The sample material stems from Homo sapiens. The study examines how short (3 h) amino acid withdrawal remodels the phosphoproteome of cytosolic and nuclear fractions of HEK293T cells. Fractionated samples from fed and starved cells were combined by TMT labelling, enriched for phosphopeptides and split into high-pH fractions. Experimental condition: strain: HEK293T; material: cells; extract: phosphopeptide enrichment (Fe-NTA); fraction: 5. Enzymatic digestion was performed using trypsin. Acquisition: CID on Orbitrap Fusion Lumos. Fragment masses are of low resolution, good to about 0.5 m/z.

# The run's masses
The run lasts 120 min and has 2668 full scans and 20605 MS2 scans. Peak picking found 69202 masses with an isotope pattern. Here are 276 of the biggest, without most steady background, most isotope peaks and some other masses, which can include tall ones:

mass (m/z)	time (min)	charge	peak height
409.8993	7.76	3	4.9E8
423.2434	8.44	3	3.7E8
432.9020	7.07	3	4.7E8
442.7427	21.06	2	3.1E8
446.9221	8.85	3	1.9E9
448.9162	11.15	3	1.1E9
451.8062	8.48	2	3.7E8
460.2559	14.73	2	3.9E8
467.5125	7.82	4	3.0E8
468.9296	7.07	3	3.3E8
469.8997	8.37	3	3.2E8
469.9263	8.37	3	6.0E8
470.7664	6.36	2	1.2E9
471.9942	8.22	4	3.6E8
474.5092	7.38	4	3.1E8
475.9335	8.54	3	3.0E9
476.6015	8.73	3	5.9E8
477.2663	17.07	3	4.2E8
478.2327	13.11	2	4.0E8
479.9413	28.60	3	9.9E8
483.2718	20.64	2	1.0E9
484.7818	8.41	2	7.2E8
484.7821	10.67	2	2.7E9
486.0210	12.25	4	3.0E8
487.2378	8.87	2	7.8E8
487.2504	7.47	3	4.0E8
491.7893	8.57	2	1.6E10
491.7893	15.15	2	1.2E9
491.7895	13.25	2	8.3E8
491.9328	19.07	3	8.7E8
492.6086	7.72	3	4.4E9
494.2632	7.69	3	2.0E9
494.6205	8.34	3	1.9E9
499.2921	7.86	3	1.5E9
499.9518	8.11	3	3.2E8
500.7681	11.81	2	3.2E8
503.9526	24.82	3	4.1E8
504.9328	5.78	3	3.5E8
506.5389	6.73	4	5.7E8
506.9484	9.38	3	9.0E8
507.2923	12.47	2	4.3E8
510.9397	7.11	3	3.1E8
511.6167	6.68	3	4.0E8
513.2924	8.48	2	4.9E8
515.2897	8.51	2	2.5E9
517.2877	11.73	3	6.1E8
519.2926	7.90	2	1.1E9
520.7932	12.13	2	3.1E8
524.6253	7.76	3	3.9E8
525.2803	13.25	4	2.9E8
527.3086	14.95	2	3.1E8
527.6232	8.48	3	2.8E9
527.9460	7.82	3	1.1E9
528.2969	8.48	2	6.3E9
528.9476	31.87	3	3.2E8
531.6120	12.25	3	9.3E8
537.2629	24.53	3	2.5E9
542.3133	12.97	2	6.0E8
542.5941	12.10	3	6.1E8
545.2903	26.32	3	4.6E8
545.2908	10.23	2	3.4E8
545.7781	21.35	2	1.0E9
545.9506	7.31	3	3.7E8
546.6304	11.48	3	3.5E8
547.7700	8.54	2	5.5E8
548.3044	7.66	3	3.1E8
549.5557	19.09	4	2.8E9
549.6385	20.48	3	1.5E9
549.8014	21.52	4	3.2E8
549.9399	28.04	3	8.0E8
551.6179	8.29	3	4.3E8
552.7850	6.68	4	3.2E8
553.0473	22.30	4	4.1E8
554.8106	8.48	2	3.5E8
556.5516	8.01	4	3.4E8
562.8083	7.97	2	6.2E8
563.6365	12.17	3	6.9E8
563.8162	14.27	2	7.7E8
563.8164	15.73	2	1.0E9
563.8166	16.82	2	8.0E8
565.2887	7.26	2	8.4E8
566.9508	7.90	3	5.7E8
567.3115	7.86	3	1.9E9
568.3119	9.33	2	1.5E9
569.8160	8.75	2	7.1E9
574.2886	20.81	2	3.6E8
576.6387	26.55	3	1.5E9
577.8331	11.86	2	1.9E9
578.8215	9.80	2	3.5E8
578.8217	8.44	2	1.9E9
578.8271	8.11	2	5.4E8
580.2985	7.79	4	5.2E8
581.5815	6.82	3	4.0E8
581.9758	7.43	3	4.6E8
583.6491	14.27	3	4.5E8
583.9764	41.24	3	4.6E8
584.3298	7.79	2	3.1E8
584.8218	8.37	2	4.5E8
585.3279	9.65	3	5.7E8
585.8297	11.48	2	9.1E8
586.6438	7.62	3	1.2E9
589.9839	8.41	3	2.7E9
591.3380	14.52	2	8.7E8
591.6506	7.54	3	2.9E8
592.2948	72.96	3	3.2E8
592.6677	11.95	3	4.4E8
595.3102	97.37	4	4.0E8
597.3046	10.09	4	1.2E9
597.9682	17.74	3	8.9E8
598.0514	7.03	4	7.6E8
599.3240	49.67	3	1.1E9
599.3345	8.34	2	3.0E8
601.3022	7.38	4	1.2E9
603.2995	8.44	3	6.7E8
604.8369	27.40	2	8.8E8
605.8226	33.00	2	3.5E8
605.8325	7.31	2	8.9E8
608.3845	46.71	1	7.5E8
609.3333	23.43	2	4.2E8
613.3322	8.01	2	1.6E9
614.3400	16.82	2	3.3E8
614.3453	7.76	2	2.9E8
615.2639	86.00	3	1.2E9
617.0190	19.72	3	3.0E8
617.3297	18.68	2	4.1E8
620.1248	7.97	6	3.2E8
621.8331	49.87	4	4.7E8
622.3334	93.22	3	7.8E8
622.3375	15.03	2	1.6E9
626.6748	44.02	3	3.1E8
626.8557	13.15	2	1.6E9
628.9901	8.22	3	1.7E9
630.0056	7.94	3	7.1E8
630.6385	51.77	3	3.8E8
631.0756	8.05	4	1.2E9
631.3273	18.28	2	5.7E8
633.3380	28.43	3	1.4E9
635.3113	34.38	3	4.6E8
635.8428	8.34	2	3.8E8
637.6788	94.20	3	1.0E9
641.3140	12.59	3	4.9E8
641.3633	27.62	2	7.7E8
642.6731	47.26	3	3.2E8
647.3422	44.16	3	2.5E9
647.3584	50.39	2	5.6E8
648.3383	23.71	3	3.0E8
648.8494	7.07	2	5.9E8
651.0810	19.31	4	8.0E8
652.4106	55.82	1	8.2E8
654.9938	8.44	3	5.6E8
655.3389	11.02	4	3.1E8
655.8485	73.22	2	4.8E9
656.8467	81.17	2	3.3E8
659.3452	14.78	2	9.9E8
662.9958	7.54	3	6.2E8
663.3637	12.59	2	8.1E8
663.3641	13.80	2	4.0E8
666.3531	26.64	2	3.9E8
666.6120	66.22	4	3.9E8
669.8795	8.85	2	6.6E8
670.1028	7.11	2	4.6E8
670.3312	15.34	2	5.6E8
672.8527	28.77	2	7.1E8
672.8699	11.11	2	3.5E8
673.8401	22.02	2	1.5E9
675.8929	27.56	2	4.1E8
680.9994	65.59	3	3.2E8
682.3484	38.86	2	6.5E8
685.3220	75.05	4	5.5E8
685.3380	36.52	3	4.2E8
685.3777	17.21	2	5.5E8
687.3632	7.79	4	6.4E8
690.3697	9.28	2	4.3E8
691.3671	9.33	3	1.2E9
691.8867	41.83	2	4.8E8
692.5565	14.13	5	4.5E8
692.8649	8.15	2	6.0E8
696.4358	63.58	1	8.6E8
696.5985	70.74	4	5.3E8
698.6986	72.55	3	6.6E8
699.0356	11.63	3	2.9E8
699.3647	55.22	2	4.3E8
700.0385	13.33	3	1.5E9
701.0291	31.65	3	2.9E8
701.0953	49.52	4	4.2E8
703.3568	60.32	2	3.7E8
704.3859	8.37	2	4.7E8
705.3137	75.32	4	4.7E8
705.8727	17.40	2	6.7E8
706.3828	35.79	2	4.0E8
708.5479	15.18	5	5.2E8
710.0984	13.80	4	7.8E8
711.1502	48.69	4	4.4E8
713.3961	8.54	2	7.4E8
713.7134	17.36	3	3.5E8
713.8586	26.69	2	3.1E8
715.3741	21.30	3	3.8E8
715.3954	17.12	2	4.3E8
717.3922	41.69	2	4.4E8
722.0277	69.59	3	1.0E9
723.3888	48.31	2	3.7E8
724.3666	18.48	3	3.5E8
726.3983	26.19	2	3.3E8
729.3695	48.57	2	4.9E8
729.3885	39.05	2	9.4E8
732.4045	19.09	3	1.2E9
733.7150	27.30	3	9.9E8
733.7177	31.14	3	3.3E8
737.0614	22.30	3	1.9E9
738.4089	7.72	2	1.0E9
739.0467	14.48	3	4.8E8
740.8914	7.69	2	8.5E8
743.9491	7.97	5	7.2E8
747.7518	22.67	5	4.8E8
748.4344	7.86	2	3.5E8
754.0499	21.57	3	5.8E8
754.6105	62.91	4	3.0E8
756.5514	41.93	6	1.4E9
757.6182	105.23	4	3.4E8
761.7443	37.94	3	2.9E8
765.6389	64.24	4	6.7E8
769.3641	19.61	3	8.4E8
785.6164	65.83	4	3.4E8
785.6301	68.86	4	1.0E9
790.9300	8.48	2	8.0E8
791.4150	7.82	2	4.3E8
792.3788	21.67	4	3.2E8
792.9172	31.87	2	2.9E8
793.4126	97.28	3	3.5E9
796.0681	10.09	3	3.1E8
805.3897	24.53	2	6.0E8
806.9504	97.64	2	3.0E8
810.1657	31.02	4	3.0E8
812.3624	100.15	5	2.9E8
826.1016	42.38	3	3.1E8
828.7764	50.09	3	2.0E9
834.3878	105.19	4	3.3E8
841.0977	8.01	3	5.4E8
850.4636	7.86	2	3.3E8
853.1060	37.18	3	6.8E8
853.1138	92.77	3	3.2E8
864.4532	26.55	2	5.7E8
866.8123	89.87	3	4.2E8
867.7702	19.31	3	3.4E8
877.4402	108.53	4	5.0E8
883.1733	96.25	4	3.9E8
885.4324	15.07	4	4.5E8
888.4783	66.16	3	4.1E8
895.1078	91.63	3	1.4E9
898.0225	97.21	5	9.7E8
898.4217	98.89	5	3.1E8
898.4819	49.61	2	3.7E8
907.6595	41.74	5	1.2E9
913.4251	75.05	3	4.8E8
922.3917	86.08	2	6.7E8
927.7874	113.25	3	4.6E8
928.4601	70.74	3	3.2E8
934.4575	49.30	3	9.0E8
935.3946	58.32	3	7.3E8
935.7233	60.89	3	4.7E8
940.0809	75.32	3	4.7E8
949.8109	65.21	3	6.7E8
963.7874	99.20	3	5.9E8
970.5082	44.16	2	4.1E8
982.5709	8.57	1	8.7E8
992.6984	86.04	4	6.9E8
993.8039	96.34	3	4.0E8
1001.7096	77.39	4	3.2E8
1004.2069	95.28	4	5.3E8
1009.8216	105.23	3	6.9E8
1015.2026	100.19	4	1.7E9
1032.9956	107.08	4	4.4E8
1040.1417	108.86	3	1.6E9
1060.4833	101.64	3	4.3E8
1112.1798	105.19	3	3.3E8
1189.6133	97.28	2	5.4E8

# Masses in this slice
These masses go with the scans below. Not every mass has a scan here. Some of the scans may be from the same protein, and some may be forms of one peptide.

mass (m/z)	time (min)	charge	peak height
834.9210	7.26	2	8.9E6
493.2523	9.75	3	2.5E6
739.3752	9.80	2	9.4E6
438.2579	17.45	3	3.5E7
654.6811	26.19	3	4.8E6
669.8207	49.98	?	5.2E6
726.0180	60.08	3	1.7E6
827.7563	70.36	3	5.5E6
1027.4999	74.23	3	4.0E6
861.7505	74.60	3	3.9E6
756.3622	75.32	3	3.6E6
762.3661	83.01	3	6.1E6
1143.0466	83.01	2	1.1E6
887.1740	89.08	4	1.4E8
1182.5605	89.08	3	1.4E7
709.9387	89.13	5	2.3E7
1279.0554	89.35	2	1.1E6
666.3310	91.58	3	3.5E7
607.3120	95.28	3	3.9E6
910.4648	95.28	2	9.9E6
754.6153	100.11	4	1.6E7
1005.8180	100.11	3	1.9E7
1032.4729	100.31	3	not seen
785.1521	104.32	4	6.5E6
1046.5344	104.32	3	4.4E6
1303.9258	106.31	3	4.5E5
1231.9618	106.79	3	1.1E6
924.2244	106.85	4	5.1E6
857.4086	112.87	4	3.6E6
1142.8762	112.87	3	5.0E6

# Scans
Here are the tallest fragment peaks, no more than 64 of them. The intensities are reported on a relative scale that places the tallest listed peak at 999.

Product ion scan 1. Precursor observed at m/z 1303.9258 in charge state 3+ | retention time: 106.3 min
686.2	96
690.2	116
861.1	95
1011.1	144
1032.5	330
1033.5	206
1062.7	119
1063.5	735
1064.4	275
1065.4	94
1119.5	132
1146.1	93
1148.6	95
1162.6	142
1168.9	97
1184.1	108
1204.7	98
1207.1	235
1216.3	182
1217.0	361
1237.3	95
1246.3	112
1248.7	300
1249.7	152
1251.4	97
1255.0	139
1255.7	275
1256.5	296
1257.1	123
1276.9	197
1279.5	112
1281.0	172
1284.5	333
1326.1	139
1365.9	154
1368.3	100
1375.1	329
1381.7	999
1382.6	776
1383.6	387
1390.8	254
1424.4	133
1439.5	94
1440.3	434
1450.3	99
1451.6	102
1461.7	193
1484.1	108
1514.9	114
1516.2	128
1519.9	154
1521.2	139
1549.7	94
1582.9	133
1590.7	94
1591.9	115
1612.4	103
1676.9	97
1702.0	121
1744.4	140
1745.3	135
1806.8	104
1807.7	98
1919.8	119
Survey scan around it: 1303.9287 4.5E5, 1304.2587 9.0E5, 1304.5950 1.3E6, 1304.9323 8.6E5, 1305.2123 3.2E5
Labelled peaks:
ion	m/z
y8	1063.5
y9	1162.6
y11	1390.8
y12	1519.9
y13	1590.7
y15	1806.8
y20²⁺	1217.0
y24²⁺	1439.5
b8	1032.5
b9	1119.5
b11	1381.7
b24²⁺	1424.4
b10-H2O	1248.7
b8+i	1033.5
y8+i	1064.4
b10-H2O+i	1249.7
b11+i	1382.6
y13+i	1591.9
y15+i	1807.7
Peptide: (tmt)-LDLDSSTASFDPPS(ph)DMDSEAEDLVGNSDSLNK(tmt)
Match confidence: 0.65
Lower-ranked matches: (tmt)-LDLDSSTASFDPPSDMDS(ph)EAEDLVGNSDSLNK(tmt) - 0.25
The fragments leave the site open.

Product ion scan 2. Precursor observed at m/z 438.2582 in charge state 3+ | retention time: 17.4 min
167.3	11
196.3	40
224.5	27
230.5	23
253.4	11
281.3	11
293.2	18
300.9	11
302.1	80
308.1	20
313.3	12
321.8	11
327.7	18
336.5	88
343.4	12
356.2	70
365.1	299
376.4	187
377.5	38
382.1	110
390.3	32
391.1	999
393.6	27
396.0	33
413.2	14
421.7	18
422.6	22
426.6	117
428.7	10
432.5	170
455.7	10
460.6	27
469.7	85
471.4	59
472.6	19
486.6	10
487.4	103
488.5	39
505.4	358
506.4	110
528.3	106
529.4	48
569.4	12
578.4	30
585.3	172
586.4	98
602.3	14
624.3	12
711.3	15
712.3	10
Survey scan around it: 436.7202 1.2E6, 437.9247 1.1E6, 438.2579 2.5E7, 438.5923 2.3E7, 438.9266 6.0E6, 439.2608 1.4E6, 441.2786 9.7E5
Labelled peaks:
ion	m/z
y1	376.4
y2	505.4
y4²⁺	336.5
y5²⁺	365.1
y6²⁺	393.6
b3	471.4
b4	528.3
b5	585.3
b9²⁺	469.7
y2-H2O	487.4
precursor-H2O³⁺	432.5
y1+i	377.5
y2-H2O+i	488.5
y2+i	506.4
b4+i	529.4
Peptide: (tmt)-LGAGGGS(-h2o)PEK(tmt)
Match confidence: 0.90

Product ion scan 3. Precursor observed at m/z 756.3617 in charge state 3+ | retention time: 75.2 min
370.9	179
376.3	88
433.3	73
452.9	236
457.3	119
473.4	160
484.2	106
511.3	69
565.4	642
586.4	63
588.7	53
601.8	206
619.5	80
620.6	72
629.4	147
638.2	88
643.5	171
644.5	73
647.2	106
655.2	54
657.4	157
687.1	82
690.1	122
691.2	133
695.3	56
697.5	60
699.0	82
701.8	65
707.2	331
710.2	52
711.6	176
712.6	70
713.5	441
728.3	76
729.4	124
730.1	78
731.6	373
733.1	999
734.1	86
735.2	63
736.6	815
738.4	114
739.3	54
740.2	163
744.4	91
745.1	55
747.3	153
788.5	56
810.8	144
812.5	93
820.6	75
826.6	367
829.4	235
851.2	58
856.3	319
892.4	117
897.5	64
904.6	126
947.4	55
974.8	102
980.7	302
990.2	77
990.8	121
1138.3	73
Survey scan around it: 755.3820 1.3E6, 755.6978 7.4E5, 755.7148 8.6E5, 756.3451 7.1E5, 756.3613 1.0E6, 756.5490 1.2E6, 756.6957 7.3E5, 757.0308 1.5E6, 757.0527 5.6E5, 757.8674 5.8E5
Labelled peaks:
ion	m/z
y1	376.3
y2	473.4
y6	904.6
y6²⁺	452.9
y9²⁺	565.4
y13²⁺	810.8
y14²⁺	892.4
y16²⁺	990.8
b4	484.2
b5	647.2
b9	1138.3
b14²⁺	812.5
b17-H3PO4²⁺	897.5
y10²⁺ or b5-H2O	629.4
Peptide: (ac)-MNPVYS(ph)PVQPGAPYGNPK(tmt)
Match confidence: 0.98

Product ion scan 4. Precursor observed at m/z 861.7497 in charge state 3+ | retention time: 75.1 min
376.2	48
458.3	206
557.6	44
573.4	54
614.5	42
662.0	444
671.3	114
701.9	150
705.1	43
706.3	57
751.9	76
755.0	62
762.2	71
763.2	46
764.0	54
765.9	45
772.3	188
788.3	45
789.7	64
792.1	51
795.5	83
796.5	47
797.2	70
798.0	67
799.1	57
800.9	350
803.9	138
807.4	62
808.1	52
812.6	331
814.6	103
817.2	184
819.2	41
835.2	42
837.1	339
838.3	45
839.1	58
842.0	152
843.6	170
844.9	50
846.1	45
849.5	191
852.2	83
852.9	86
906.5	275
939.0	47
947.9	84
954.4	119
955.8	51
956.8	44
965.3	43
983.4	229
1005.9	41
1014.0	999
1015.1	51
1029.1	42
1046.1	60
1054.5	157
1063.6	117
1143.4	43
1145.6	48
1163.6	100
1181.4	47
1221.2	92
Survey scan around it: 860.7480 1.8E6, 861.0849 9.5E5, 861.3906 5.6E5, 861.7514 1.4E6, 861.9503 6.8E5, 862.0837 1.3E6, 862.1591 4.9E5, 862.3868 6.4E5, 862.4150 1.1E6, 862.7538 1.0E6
Labelled peaks:
ion	m/z
y3	458.3
y9	954.4
y13²⁺	701.9
y15²⁺	800.9
y17²⁺	906.5
b6	772.3
b8	983.4
b19²⁺	1014.0
y15-H3PO4²⁺	751.9
b10-H2O	1163.6
b20-H2O²⁺	1054.5
y6 or b5	671.3
b17-H2O²⁺ or y18-H2O²⁺	947.9
b20²⁺ or b9-NH3	1063.6
Peptide: (tmt)-ESPAGTPNPTPPSS(ph)PSVGGVPWR
Match confidence: 0.70
Lower-ranked matches: (tmt)-ESPAGTPNPTPPS(ph)SPSVGGVPWR - 0.05; (tmt)-ESPAGTPNPTPPSSPS(ph)VGGVPWR - 0.05; another sequence or form - 0.20
The fragments leave the site open.

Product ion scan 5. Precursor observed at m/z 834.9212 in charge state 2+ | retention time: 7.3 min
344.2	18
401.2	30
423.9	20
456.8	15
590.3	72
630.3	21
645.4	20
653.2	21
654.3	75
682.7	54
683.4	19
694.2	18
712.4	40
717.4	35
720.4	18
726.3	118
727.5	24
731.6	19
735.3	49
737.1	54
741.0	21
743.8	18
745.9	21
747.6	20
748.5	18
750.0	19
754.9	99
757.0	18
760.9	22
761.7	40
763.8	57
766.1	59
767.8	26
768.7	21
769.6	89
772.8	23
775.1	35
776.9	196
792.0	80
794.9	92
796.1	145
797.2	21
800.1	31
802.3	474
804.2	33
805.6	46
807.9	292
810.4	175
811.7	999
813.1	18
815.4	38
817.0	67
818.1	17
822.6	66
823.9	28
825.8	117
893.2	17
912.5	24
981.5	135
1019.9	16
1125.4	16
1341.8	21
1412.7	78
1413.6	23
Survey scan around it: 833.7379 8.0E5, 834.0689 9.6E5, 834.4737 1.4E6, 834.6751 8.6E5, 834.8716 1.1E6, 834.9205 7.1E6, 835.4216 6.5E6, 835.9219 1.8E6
Labelled peaks: none made
Peptide: unassigned

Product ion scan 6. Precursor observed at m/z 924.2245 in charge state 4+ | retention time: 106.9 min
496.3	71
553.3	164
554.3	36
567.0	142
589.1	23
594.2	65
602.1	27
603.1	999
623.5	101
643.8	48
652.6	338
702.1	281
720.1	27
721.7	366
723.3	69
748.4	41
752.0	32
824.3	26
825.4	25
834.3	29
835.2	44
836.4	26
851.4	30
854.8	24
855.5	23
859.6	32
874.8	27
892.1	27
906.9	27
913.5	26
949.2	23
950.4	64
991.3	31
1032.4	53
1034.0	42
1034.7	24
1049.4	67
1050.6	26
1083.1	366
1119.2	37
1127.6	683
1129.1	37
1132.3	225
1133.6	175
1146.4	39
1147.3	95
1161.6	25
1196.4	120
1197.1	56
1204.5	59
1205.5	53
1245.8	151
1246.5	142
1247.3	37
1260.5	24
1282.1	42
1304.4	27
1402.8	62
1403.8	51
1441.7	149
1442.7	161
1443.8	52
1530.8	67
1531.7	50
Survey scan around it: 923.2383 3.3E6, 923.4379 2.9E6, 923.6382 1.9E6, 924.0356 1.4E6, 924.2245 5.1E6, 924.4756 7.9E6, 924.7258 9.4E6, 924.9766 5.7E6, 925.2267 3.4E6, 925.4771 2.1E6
Labelled peaks:
ion	m/z
y5	553.3
y7	835.2
y10	1132.3
y10²⁺	567.0
y11²⁺	623.5
y13	1441.7
y13²⁺	721.7
y22²⁺	1196.4
y23²⁺	1245.8
b5	748.4
b9	1204.5
b9²⁺	603.1
b10²⁺	652.6
b11	1402.8
b11²⁺	702.1
b12	1530.8
b19²⁺	1127.6
y8-H3PO4	824.3
y22-H3PO4²⁺	1147.3
y24-H3PO4²⁺ or y12-H3PO4	1246.5
y5+i	554.3
y7+i	836.4
b9+i	1205.5
b11+i	1403.8
y13+i	1442.7
b12+i	1531.7
Peptide: (tmt)-ATM(ox)AQNENVVVQPVVAENIPVIPLSDS(ph)PPPSR
Match confidence: 0.85
Lower-ranked matches: another sequence or form - 0.15

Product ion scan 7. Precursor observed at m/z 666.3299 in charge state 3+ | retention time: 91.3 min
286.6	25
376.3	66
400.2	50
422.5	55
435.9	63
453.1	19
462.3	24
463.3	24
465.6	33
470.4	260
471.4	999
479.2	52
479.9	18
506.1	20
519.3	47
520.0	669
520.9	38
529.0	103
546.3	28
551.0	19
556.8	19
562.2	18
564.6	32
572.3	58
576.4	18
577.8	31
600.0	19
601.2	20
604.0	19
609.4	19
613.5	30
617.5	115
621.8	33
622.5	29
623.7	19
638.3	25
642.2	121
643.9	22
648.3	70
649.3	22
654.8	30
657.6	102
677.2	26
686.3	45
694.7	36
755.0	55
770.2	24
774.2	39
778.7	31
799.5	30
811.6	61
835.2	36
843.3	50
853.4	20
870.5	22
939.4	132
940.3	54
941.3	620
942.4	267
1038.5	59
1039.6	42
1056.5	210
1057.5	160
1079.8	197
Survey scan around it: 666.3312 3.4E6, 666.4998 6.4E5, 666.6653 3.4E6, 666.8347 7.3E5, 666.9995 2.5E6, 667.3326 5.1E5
Labelled peaks:
ion	m/z
y7	677.2
y9	941.3
y9²⁺	471.4
b4	686.3
b5	799.5
b6	870.5
b8	1056.5
b8²⁺	529.0
b7-H2O	939.4
b8-H2O²⁺	520.0
b7-H2O+i	940.3
y9+i	942.4
b8+i	1057.5
Peptide: (tmt)-DLDLLASVPS(ph)PSSSGSR
Match confidence: 0.55
Lower-ranked matches: (tmt)-DLDLLASVPSPSSS(ph)GSR - 0.15; (tmt)-DLDLLASVPSPSSSGS(ph)R - 0.10; (tmt)-DLDLLASVPSPSS(ph)SGSR - 0.10
The fragments leave the site open.

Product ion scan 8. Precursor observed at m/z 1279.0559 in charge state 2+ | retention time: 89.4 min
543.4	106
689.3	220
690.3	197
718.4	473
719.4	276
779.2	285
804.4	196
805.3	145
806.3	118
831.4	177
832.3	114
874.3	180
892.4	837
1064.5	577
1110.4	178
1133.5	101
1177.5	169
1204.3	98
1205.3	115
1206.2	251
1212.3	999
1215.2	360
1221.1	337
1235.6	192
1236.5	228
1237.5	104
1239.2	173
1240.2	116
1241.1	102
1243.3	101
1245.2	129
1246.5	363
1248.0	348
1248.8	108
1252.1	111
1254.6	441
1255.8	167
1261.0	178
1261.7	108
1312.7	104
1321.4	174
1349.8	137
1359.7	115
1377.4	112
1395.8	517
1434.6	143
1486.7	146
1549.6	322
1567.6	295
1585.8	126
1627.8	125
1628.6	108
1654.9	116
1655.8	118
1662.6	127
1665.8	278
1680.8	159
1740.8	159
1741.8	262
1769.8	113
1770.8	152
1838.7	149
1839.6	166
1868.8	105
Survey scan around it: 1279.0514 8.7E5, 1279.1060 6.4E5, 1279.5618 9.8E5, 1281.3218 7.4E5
Labelled peaks:
ion	m/z
y7	779.2
y10	1110.4
b3	543.4
b4	690.3
b6	892.4
y15-H3PO4	1567.6
b6-H2O	874.3
b9-H2O	1133.5
b8 or y19²⁺	1064.5
Peptide: (tmt)-LSLFSDGDSS(ph)ESEDTLSSSER
Match confidence: 0.60
Lower-ranked matches: (tmt)-LSLFSDGDS(ph)SESEDTLSSSER - 0.25; another sequence or form - 0.15
The fragments leave the site open.

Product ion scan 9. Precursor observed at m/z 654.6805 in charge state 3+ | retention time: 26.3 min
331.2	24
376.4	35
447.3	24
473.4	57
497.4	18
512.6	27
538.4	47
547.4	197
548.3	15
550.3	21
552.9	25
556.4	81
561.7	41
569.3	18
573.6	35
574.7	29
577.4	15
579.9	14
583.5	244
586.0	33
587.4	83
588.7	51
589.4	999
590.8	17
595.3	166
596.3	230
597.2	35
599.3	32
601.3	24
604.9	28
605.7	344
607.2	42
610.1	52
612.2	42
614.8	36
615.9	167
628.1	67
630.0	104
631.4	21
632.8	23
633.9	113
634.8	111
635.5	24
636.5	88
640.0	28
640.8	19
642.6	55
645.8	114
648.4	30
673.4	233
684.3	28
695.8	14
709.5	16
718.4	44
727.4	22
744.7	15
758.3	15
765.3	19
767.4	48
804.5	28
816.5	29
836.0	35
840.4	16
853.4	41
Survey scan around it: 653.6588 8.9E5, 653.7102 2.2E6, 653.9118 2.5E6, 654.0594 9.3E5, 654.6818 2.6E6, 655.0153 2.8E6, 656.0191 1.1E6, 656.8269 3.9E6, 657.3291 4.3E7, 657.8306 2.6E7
Labelled peaks:
ion	m/z
y1	376.4
y2	447.3
y4	673.4
y10²⁺	816.5
b1	331.2
b3	595.3
b7²⁺	645.8
b7-H2O²⁺	636.5
b4-H3PO4 or b7-H3PO4²⁺	596.3
Peptide: (tmt)-TPS(ph)VAK(tmt)S(ph)PEAK(tmt)
Match confidence: 0.65
Lower-ranked matches: (tmt)-T(ph)PSVAK(tmt)S(ph)PEAK(tmt) - 0.35
The fragments leave the site open.

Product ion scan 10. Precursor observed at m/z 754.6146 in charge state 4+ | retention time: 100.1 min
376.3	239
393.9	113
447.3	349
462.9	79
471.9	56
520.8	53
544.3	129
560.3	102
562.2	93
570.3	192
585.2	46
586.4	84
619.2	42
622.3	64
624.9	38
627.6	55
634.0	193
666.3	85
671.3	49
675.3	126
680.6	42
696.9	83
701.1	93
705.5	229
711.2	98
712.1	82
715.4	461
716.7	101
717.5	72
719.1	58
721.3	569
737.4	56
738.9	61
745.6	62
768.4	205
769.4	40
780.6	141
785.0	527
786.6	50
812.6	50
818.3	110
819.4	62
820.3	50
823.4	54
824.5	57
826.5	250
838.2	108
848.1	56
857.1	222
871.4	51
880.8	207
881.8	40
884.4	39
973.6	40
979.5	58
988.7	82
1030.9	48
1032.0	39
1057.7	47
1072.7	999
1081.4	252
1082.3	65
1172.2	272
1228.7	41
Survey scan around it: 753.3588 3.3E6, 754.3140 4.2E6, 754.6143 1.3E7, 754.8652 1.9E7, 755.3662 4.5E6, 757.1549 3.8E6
Labelled peaks:
ion	m/z
y1	376.3
y2	447.3
y3	560.3
y5	786.6
y5²⁺	393.9
y7²⁺	520.8
y9²⁺	634.0
y12²⁺	838.2
b3	570.3
b5	768.4
b12²⁺	785.0
b15²⁺	988.7
b19²⁺	1228.7
y7-H3PO4²⁺	471.9
y10-H3PO4²⁺	675.3
b13-H3PO4²⁺	826.5
b15-H2O²⁺	979.5
Peptide: (tmt)-LQVPTPEEMSNLT(ph)PESS(ph)PELAK(tmt)
Match confidence: 0.80
Lower-ranked matches: (tmt)-LQVPTPEEMSNLT(ph)PES(ph)SPELAK(tmt) - 0.10
The fragments leave the site open.

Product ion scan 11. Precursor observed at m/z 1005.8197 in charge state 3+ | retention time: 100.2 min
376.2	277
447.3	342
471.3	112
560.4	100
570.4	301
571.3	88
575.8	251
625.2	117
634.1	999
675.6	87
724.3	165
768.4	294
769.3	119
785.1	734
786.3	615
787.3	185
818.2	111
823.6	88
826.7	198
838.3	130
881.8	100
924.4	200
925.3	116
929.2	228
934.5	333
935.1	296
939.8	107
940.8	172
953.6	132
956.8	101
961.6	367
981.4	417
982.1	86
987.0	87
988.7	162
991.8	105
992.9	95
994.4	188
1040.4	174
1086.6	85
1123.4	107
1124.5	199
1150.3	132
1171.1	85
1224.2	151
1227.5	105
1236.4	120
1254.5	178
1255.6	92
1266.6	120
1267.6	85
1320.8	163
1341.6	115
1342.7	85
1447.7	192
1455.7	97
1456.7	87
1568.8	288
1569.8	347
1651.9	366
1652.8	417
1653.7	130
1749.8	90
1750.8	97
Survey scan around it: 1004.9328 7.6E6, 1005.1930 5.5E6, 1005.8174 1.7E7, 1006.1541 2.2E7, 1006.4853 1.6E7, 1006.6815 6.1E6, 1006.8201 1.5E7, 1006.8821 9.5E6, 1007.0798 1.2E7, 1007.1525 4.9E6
Labelled peaks:
ion	m/z
y1	376.2
y2	447.3
y3	560.4
y6	953.6
y7	1040.4
y9	1266.6
y9²⁺	634.1
y10	1447.7
y10²⁺	724.3
y12²⁺	838.3
y13²⁺	881.8
y17²⁺	1124.5
b2	471.3
b3	570.4
b5	768.4
b7	994.4
b8	1123.4
b9	1254.5
b10	1341.6
b11	1455.7
b12	1568.8
b12²⁺	785.1
b13	1749.8
b14²⁺	924.4
b15²⁺	988.7
b21²⁺	1320.8
y10-H3PO4²⁺	675.6
b13-H3PO4	1651.9
b13-H3PO4²⁺	826.7
b15-H3PO4²⁺	939.8
b3+i	571.3
b5+i	769.3
b9+i	1255.6
y9+i	1267.6
b10+i	1342.7
b11+i	1456.7
b12+i	1569.8
b13-H3PO4+i	1652.8
b13+i	1750.8
Peptide: (tmt)-LQVPTPEEMSNLT(ph)PESS(ph)PELAK(tmt)
Match confidence: 0.95

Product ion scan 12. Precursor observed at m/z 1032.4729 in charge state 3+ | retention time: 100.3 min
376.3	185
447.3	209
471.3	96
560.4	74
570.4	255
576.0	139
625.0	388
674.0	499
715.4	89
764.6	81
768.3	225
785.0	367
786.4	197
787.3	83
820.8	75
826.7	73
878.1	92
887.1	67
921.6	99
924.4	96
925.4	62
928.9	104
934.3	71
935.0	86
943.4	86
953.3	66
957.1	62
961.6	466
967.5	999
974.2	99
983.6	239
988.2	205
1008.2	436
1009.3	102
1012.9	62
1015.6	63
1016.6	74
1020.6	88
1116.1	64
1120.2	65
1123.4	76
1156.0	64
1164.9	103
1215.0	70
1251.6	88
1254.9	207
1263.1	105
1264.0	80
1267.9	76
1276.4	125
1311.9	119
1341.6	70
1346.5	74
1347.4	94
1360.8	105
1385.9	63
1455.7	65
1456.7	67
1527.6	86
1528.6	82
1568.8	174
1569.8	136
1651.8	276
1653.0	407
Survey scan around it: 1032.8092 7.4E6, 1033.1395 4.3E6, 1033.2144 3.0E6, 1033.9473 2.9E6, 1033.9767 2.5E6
Against scan 11, the neutral mass is about 79.96 Da heavier. The peaks in common include that scan's b10, b11, b12, b12²⁺, b14²⁺, y1, y2 and y3. Shifted by that mass, divided by the ion's charge: that scan's b21²⁺ to 1360.8, y9 to 1346.5, y9²⁺ to 674.0, y10 to 1527.6, y10²⁺ to 764.6.
Labelled peaks:
ion	m/z
y1	376.3
y2	447.3
y3	560.4
y5	786.4
y9	1346.5
y9²⁺	674.0
y10	1527.6
y10²⁺	764.6
y11²⁺	820.8
y12²⁺	878.1
y13²⁺	921.6
y17²⁺	1164.9
b2	471.3
b3	570.4
b10	1341.6
b11	1455.7
b12	1568.8
b12²⁺	785.0
b14²⁺	924.4
b21²⁺	1360.8
y10-H3PO4²⁺	715.4
b13-H3PO4	1651.8
b13-H3PO4²⁺	826.7
b20-H3PO4²⁺	1276.4
b21-H3PO4²⁺	1311.9
y9-H3PO4²⁺ or y8²⁺	625.0
b5 or y5-H2O	768.3
y5+i	787.3
b11+i	1456.7
y10+i	1528.6
b12+i	1569.8
Peptide: (tmt)-LQVPTPEEMSNLT(ph)PES(ph)S(ph)PELAK(tmt)
Match confidence: 0.99

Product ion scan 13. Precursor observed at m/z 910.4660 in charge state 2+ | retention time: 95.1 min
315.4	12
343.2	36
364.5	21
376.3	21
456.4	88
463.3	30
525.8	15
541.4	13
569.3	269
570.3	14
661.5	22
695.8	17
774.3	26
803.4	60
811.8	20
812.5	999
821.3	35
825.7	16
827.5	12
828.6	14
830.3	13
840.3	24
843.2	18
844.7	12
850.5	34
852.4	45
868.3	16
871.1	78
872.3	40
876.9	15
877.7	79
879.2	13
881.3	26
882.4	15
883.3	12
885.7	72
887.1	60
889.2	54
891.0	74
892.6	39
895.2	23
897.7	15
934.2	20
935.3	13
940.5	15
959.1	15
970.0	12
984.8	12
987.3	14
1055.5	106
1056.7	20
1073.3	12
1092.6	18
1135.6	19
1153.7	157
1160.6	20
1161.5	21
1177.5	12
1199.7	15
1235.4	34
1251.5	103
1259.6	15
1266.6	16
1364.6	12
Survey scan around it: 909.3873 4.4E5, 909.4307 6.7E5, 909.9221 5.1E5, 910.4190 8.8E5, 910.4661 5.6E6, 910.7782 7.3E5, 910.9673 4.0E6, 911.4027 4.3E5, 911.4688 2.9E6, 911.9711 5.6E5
Labelled peaks:
ion	m/z
y1	376.3
y2	463.3
y8	1251.5
b1	343.2
b2	456.4
b3	569.3
y4-H3PO4	661.5
y5-H3PO4	774.3
y8-H3PO4	1153.7
y9-H3PO4	1266.6
b6-H3PO4	850.5
b8-H3PO4	1092.6
b9-H3PO4	1259.6
b3+i	570.3
Peptide: (tmt)-ILIPS(ph)DIES(ph)SK(tmt)
Match confidence: 0.95

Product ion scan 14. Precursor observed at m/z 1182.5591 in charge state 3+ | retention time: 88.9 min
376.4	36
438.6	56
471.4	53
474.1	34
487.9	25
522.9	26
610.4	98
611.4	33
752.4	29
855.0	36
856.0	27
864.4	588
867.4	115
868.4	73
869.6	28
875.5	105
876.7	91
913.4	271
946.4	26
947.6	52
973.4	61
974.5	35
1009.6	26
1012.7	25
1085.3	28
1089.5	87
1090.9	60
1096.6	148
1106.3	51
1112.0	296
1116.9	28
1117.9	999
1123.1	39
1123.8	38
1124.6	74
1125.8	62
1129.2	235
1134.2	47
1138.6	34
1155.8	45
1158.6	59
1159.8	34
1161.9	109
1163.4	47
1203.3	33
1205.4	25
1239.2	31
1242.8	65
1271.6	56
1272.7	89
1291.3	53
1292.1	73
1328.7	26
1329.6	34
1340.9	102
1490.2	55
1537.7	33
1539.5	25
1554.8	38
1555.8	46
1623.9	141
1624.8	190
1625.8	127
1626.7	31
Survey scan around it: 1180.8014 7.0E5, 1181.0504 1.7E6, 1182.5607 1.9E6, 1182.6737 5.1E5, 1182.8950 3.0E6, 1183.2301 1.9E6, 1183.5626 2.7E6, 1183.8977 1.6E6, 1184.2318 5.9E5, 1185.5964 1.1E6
Labelled peaks:
ion	m/z
y1	376.4
y3	610.4
y6	973.4
y7²⁺	522.9
y14²⁺	913.4
b2	471.4
b5	752.4
b6	867.4
b9	1124.6
b10	1271.6
b11	1328.7
b13	1554.8
y6-H3PO4	875.5
y7-H3PO4	946.4
y15-H3PO4²⁺	947.6
y18-H3PO4²⁺	1089.5
y18-H2O²⁺	1129.2
y22-H3PO4²⁺	1291.3
b14-H3PO4	1623.9
a9	1096.6
y13²⁺ or y14-H3PO4²⁺	864.4
y3+i	611.4
b6+i	868.4
y6+i	974.5
Peptide: (tmt)-QLPALDGSLM(ox)GPES(ph)PPAQEEEAPVS(ph)PHK(tmt)
Match confidence: 0.99

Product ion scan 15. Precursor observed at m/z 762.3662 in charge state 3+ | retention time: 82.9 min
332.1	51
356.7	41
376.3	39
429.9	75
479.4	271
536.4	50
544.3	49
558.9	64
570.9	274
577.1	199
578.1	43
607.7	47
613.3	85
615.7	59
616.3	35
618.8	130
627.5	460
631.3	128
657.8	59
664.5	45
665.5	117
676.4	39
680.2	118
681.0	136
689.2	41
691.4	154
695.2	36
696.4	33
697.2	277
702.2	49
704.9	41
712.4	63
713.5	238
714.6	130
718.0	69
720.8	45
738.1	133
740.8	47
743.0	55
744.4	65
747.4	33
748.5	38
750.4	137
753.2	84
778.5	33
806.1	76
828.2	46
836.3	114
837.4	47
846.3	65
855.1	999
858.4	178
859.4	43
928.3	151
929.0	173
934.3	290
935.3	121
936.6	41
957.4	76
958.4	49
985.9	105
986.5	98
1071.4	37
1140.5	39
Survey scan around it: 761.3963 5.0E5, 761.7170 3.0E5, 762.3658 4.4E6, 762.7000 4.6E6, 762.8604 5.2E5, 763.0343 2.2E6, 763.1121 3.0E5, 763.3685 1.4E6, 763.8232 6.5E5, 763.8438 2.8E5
Labelled peaks:
ion	m/z
y4	577.1
y5	934.3
y10²⁺	778.5
b4	544.3
b5	631.3
b7	858.4
b8	957.4
b8²⁺	479.4
b9	1071.4
b9²⁺	536.4
b11²⁺	676.4
b12²⁺	855.1
b13²⁺	929.0
b14²⁺	985.9
y3-H3PO4	332.1
y5-H3PO4	836.3
b5-H2O	613.3
b6-H2O	712.4
b10-H3PO4	1140.5
b10-H3PO4²⁺	570.9
b11-H3PO4²⁺	627.5
b12-H3PO4²⁺	806.1
y4+i	578.1
y5-H3PO4+i	837.4
b7+i	859.4
y5+i	935.3
b8+i	958.4
Peptide: (tmt)-GGSISVQVNS(ph)IK(tmt)FDS(ph)E
Match confidence: 0.99

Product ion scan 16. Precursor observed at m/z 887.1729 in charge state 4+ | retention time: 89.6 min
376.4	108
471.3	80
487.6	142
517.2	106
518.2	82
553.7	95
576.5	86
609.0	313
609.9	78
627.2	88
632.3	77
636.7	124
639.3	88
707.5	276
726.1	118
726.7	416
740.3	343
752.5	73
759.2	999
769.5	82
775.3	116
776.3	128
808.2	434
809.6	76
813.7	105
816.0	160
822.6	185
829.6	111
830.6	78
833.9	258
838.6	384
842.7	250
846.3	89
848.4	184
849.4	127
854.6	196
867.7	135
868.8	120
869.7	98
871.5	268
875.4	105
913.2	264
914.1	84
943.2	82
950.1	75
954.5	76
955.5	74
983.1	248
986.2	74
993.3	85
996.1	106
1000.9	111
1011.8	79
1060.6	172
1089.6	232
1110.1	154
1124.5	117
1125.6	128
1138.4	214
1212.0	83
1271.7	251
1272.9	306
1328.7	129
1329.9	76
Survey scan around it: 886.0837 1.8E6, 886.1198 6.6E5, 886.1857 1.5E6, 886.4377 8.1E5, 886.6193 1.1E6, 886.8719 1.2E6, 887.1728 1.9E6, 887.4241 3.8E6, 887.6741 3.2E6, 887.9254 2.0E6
The same neutral mass as scan 14, at another charge. Recurring here: that scan's b2, b5, b6, b9, b10, b11, y1 and y14²⁺.
Labelled peaks:
ion	m/z
y1	376.4
y6²⁺	487.6
y14²⁺	913.2
y14³⁺	609.0
y17³⁺	740.3
y18³⁺	759.2
y19²⁺	1212.0
y19³⁺	808.2
b2	471.3
b4	639.3
b5	752.5
b6	867.7
b8	1011.8
b9	1124.5
b10	1271.7
b11	1328.7
y15-H3PO4³⁺	632.3
y18-H3PO4³⁺	726.7
b20-H3PO4²⁺ or y18²⁺	1138.4
b11+i	1329.9
Peptide: (tmt)-QLPALDGSLM(ox)GPES(ph)PPAQEEEAPVS(ph)PHK(tmt)
Match confidence: 0.98

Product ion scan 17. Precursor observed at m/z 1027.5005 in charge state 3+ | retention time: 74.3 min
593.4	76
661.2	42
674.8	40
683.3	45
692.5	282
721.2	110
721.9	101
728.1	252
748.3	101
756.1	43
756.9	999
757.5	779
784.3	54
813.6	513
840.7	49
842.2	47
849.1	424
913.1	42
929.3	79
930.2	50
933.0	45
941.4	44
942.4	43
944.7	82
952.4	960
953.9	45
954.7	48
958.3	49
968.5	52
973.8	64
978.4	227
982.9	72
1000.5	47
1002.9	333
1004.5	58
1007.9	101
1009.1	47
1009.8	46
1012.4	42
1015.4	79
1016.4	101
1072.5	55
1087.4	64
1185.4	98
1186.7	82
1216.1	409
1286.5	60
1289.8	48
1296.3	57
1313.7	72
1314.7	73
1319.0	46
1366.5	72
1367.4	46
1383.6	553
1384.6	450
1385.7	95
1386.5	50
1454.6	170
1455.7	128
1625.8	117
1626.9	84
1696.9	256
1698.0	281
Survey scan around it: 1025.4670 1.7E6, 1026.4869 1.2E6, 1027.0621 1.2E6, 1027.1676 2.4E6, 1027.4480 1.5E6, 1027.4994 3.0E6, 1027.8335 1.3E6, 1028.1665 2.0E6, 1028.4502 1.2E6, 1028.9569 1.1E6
Labelled peaks:
ion	m/z
y7	842.2
y8	929.3
y9	1016.4
y10	1087.4
y12	1286.5
y13	1383.6
y13²⁺	692.5
y14	1454.6
y14²⁺	728.1
y15²⁺	784.3
y19²⁺	1004.5
b6	944.7
b7	1072.5
b9	1313.7
b11²⁺	756.9
b12	1625.8
b12²⁺	813.6
b13	1696.9
b13²⁺	849.1
b15²⁺	933.0
y13-H2O²⁺	683.3
y8+i	930.2
b9+i	1314.7
y13+i	1384.6
y14+i	1455.7
b12+i	1626.9
b13+i	1698.0
Peptide: (tmt)-ISEEQQQLQQALAPAQASSNSST(ph)PTR as its M+1 isotope
Match confidence: 0.45
Lower-ranked matches: (tmt)-ISEEQQQLQQALAPAQASSNSS(ph)TPTR as its M+1 isotope - 0.20; (tmt)-ISEEQQQLQQALAPAQASSNS(ph)STPTR as its M+1 isotope - 0.15; (tmt)-ISEEQQQLQQALAPAQASSNSSTPT(ph)R as its M+1 isotope - 0.10
The fragments leave the site open.

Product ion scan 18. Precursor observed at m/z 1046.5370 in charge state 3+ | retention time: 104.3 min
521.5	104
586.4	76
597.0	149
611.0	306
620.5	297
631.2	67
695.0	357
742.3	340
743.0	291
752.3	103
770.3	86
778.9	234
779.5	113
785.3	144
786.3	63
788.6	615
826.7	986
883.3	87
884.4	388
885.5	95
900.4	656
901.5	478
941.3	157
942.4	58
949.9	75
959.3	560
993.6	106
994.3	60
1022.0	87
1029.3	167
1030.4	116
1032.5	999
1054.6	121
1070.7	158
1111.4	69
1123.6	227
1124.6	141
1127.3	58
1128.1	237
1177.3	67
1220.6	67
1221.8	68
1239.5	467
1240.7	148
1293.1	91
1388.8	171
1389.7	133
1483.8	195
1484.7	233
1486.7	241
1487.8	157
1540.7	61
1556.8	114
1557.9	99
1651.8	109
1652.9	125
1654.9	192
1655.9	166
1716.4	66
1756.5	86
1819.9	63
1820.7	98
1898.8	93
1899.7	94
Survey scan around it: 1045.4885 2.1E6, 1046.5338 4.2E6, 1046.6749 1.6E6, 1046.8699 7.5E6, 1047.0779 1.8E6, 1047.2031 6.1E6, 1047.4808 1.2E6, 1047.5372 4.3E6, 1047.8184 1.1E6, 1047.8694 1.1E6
Labelled peaks:
ion	m/z
y7	631.2
y10	900.4
y11	1029.3
y13	1239.5
y13²⁺	620.5
y15	1483.8
y15²⁺	742.3
y17	1651.8
y17²⁺	826.7
y19	1819.9
y20²⁺	959.3
y24²⁺	1177.3
b4	586.4
b8	884.4
b10	1054.6
b14	1486.7
b16	1654.9
b18	1898.8
y10-NH3	883.3
y21-H3PO4²⁺	993.6
b11-H3PO4	1123.6
b12-H3PO4	1220.6
b14-H3PO4	1388.8
b16-H3PO4	1556.8
b16-H3PO4²⁺	778.9
b21-H3PO4²⁺	1070.7
b7 or y9-H2O	785.3
b9 or b18-H2O²⁺	941.3
b8+i	885.5
y10+i	901.5
y11+i	1030.4
b11-H3PO4+i	1124.6
b14-H3PO4+i	1389.7
b14+i	1487.8
b16-H3PO4+i	1557.9
y17+i	1652.9
b16+i	1655.9
b18+i	1899.7
Peptide: (tmt)-EVAGGAAVGLS(ph)PPAPAPFPLEPGDAATAAAR
Match confidence: 0.90

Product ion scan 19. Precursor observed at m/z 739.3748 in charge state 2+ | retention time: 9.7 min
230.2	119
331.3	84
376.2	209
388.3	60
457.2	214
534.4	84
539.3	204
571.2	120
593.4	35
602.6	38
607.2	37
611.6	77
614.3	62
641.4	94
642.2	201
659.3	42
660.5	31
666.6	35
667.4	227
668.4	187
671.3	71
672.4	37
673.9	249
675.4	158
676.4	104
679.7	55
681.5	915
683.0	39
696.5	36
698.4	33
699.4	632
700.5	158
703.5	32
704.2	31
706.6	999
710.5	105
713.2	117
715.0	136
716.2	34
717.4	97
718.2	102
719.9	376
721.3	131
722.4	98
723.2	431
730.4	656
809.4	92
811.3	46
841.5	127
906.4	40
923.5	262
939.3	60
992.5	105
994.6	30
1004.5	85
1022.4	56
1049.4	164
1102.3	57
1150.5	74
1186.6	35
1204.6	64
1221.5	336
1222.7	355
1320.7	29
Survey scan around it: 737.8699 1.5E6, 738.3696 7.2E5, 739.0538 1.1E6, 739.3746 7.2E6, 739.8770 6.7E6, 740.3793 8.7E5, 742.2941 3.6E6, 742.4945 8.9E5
Labelled peaks:
ion	m/z
y1	376.2
y2	539.3
y3	667.4
y5	809.4
y6	923.5
b1	331.3
b2	388.3
b6	811.3
b7	939.3
b8	1102.3
y6-NH3	906.4
y7-H3PO4	992.5
y8-H3PO4	1049.4
b3-H3PO4	457.2
b4-H3PO4	571.2
b5-H3PO4	642.2
b6-H3PO4	713.2
b7-H3PO4	841.5
b8-H3PO4	1004.5
precursor-H2O²⁺	730.4
Peptide: (tmt)-TGS(ph)NAAQYK(tmt)
Match confidence: 0.99

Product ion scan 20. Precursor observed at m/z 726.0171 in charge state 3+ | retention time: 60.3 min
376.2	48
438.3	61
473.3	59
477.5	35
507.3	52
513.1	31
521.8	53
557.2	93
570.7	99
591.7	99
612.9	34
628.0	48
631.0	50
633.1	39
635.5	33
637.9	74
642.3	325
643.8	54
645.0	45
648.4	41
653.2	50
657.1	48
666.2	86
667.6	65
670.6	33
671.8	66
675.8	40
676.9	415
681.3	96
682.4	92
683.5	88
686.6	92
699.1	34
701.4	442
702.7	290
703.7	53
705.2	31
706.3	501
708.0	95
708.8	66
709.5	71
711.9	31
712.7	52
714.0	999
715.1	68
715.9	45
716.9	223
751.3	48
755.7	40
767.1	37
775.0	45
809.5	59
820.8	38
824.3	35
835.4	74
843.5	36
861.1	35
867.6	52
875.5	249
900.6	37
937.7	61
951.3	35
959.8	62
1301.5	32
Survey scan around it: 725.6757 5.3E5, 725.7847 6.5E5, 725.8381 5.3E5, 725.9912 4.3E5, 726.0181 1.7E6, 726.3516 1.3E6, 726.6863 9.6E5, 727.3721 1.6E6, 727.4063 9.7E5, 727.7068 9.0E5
Labelled peaks: none made
Peptide: unknown

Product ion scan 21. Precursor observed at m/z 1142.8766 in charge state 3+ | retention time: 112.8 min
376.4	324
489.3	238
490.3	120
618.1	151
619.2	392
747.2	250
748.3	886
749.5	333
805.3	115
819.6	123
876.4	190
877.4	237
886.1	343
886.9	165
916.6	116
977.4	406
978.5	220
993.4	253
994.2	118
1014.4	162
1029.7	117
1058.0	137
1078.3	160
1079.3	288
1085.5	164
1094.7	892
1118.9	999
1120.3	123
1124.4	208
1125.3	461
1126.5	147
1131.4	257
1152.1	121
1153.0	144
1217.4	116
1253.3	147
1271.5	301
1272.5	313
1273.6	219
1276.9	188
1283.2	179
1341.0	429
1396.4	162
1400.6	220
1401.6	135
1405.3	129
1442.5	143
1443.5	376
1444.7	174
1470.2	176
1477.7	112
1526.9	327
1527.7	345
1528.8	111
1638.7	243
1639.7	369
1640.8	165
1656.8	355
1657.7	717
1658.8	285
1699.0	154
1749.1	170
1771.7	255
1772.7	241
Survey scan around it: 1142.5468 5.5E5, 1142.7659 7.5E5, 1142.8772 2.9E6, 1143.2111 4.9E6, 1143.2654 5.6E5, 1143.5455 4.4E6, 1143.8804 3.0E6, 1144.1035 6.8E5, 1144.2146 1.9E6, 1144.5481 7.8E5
Labelled peaks:
ion	m/z
y1	376.4
y4	747.2
y5	876.4
y6	977.4
y7	1124.4
y8	1271.5
y10	1527.7
y14²⁺	993.4
b3	619.2
b4	748.3
b9	1442.5
b11	1656.8
b12	1771.7
b14²⁺	1014.4
b15²⁺	1078.3
b16²⁺	1152.1
b19²⁺	1341.0
b20²⁺	1405.3
b15-H3PO4²⁺	1029.7
y2 or y6²⁺	489.3
y12²⁺ or b12²⁺	886.1
y11-NH3 or b11-H2O	1638.7
b4+i	749.5
y6+i	978.5
y10+i	1528.8
b12+i	1772.7
Peptide: (tmt)-EFLEPDS(ph)WETLDQQQFFTEEELK(tmt)
Match confidence: 0.90
Lower-ranked matches: (tmt)-EFLEPDSWET(ph)LDQQQFFTEEELK(tmt) - 0.10
The fragments leave the site open.

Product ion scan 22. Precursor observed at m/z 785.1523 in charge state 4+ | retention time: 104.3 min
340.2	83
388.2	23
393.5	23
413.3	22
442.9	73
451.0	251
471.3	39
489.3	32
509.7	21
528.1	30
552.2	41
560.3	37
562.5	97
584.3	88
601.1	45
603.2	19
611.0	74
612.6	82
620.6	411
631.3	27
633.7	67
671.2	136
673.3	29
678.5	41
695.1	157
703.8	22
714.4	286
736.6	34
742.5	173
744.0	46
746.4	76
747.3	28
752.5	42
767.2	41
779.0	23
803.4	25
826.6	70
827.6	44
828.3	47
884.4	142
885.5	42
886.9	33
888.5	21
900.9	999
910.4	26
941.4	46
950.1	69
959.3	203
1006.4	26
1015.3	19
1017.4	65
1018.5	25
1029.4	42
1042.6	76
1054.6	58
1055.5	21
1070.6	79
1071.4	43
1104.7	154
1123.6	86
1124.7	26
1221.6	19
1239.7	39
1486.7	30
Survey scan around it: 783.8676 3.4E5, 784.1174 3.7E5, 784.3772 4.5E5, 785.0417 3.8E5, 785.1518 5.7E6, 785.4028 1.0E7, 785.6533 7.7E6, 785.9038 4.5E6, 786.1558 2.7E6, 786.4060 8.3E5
Same neutral mass as scan 18, in a different charge state and at about the same time. Recurring here: scan 18's b14, y7, y11, y13, y13²⁺, y15²⁺, y17²⁺ and y20²⁺.
Labelled peaks:
ion	m/z
y4	388.2
y5	489.3
y6	560.3
y7	631.3
y8	746.4
y9	803.4
y10²⁺	451.0
y11	1029.4
y13	1239.7
y13²⁺	620.6
y15²⁺	742.5
y17²⁺	826.6
y19²⁺	910.4
y20²⁺	959.3
y21²⁺	1042.6
b6	714.4
b8	884.4
b10	1054.6
b11	1221.6
b14	1486.7
b11-H3PO4	1123.6
b11-H3PO4²⁺	562.5
b14-H3PO4²⁺	695.1
b16-H3PO4²⁺	779.0
b18-H3PO4²⁺	900.9
b20-H3PO4²⁺	1006.4
b21-H3PO4²⁺	1070.6
y8+i	747.3
b8+i	885.5
b10+i	1055.5
Peptide: (tmt)-EVAGGAAVGLS(ph)PPAPAPFPLEPGDAATAAAR
Match confidence: 0.99

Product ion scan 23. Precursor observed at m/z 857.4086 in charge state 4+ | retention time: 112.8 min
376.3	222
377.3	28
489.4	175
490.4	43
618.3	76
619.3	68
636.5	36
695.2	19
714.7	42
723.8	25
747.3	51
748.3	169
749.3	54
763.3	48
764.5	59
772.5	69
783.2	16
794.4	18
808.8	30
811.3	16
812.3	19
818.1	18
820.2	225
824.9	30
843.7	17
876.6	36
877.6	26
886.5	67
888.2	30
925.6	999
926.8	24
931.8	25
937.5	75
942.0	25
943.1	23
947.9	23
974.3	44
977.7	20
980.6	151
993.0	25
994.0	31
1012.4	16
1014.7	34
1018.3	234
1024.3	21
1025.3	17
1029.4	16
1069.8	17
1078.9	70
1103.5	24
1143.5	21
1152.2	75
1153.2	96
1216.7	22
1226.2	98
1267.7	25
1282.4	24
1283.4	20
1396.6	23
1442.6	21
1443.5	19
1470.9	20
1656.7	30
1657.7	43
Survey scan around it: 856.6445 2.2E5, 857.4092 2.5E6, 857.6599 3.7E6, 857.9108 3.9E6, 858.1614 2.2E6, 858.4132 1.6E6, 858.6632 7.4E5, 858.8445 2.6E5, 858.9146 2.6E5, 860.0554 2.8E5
The same neutral mass as scan 21, at another charge and at about the same time. Recurring here: that scan's b4, b9, b11, b16²⁺, y1, y4, y5 and y14²⁺.
Labelled peaks:
ion	m/z
y1	376.3
y3	618.3
y4	747.3
y5	876.6
y8²⁺	636.5
y10²⁺	764.5
y14²⁺	993.0
b4	748.3
b9	1442.6
b11	1656.7
b16²⁺	1152.2
b7-H3PO4	1029.4
y2 or y6²⁺	489.4
b11-H2O²⁺ or y11-NH3²⁺	820.2
y1+i	377.3
b4+i	749.3
y5+i	877.6
b9+i	1443.5
Peptide: (tmt)-EFLEPDS(ph)WETLDQQQFFTEEELK(tmt)
Match confidence: 0.95

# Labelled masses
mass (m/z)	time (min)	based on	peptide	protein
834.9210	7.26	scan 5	unknown	-
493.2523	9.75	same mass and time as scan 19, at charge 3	(tmt)-TGS(ph)NAAQYK(tmt)	AFAP1
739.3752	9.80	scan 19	(tmt)-TGS(ph)NAAQYK(tmt)	AFAP1
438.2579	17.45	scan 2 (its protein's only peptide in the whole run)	(tmt)-LGAGGGS(-h2o)PEK(tmt)	STUB1 (rests on one peptide)
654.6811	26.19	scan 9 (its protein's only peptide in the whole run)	(tmt)-TPS(ph)VAK(tmt)S(ph)PEAK(tmt) (site uncertain)	EVL (rests on one peptide)
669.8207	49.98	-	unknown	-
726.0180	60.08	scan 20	unknown	-
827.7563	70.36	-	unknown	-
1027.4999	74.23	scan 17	(tmt)-ISEEQQQLQQALAPAQASSNSST(ph)PTR as its M+1 isotope (site uncertain)	GOLGA4
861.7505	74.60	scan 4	(tmt)-ESPAGTPNPTPPSS(ph)PSVGGVPWR (site uncertain)	BRSK2
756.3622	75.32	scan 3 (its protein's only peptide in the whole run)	(ac)-MNPVYS(ph)PVQPGAPYGNPK(tmt)	FAM168A (rests on one peptide)
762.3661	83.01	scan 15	(tmt)-GGSISVQVNS(ph)IK(tmt)FDS(ph)E	NOLC1
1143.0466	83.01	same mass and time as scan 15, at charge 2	(tmt)-GGSISVQVNS(ph)IK(tmt)FDS(ph)E	NOLC1
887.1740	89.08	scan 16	(tmt)-QLPALDGSLM(ox)GPES(ph)PPAQEEEAPVS(ph)PHK(tmt)	KRI1
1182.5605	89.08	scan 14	(tmt)-QLPALDGSLM(ox)GPES(ph)PPAQEEEAPVS(ph)PHK(tmt)	KRI1
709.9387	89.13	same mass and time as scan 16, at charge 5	(tmt)-QLPALDGSLM(ox)GPES(ph)PPAQEEEAPVS(ph)PHK(tmt)	KRI1
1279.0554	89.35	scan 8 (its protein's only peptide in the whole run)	(tmt)-LSLFSDGDSS(ph)ESEDTLSSSER (site uncertain)	VRK3 (rests on one peptide)
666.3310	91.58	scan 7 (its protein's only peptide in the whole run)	(tmt)-DLDLLASVPS(ph)PSSSGSR (site uncertain)	SMAP2 (rests on one peptide)
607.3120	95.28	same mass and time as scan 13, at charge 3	(tmt)-ILIPS(ph)DIES(ph)SK(tmt)	NKTR
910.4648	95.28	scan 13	(tmt)-ILIPS(ph)DIES(ph)SK(tmt)	NKTR
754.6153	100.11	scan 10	(tmt)-LQVPTPEEMSNLT(ph)PESS(ph)PELAK(tmt) (site uncertain)	BRSK2
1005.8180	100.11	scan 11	(tmt)-LQVPTPEEMSNLT(ph)PESS(ph)PELAK(tmt)	BRSK2
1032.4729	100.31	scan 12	(tmt)-LQVPTPEEMSNLT(ph)PES(ph)S(ph)PELAK(tmt)	BRSK2
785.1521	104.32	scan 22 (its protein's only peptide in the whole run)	(tmt)-EVAGGAAVGLS(ph)PPAPAPFPLEPGDAATAAAR	SIX4 (rests on one peptide)
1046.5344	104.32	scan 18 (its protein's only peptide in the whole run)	(tmt)-EVAGGAAVGLS(ph)PPAPAPFPLEPGDAATAAAR	SIX4 (rests on one peptide)
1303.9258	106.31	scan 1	(tmt)-LDLDSSTASFDPPS(ph)DMDSEAEDLVGNSDSLNK(tmt) (site uncertain)	GOLGA4
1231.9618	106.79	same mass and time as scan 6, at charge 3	(tmt)-ATM(ox)AQNENVVVQPVVAENIPVIPLSDS(ph)PPPSR	NKTR
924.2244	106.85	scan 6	(tmt)-ATM(ox)AQNENVVVQPVVAENIPVIPLSDS(ph)PPPSR	NKTR
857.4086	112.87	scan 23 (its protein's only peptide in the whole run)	(tmt)-EFLEPDS(ph)WETLDQQQFFTEEELK(tmt)	NUCB2 (rests on one peptide)
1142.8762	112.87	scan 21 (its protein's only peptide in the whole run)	(tmt)-EFLEPDS(ph)WETLDQQQFFTEEELK(tmt) (site uncertain)	NUCB2 (rests on one peptide)

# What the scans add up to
- Scans 1 and 17: 2 peptides of Golgin subfamily A member 4 (GOLGA4, Q13439). These scans cover residues 9-34 and 105-136 of its 2230 residues.
- Scans 4, 10, 11 and 12: 2 peptides of Serine/threonine-protein kinase BRSK2 (BRSK2, Q8IWQ3). These scans cover residues 454-476 and 497-518 of its 736 residues.
- Scans 6 and 13: 2 peptides of NK-tumor recognition protein (NKTR, P30414). These scans cover residues 459-469 and 587-618 of its 1462 residues.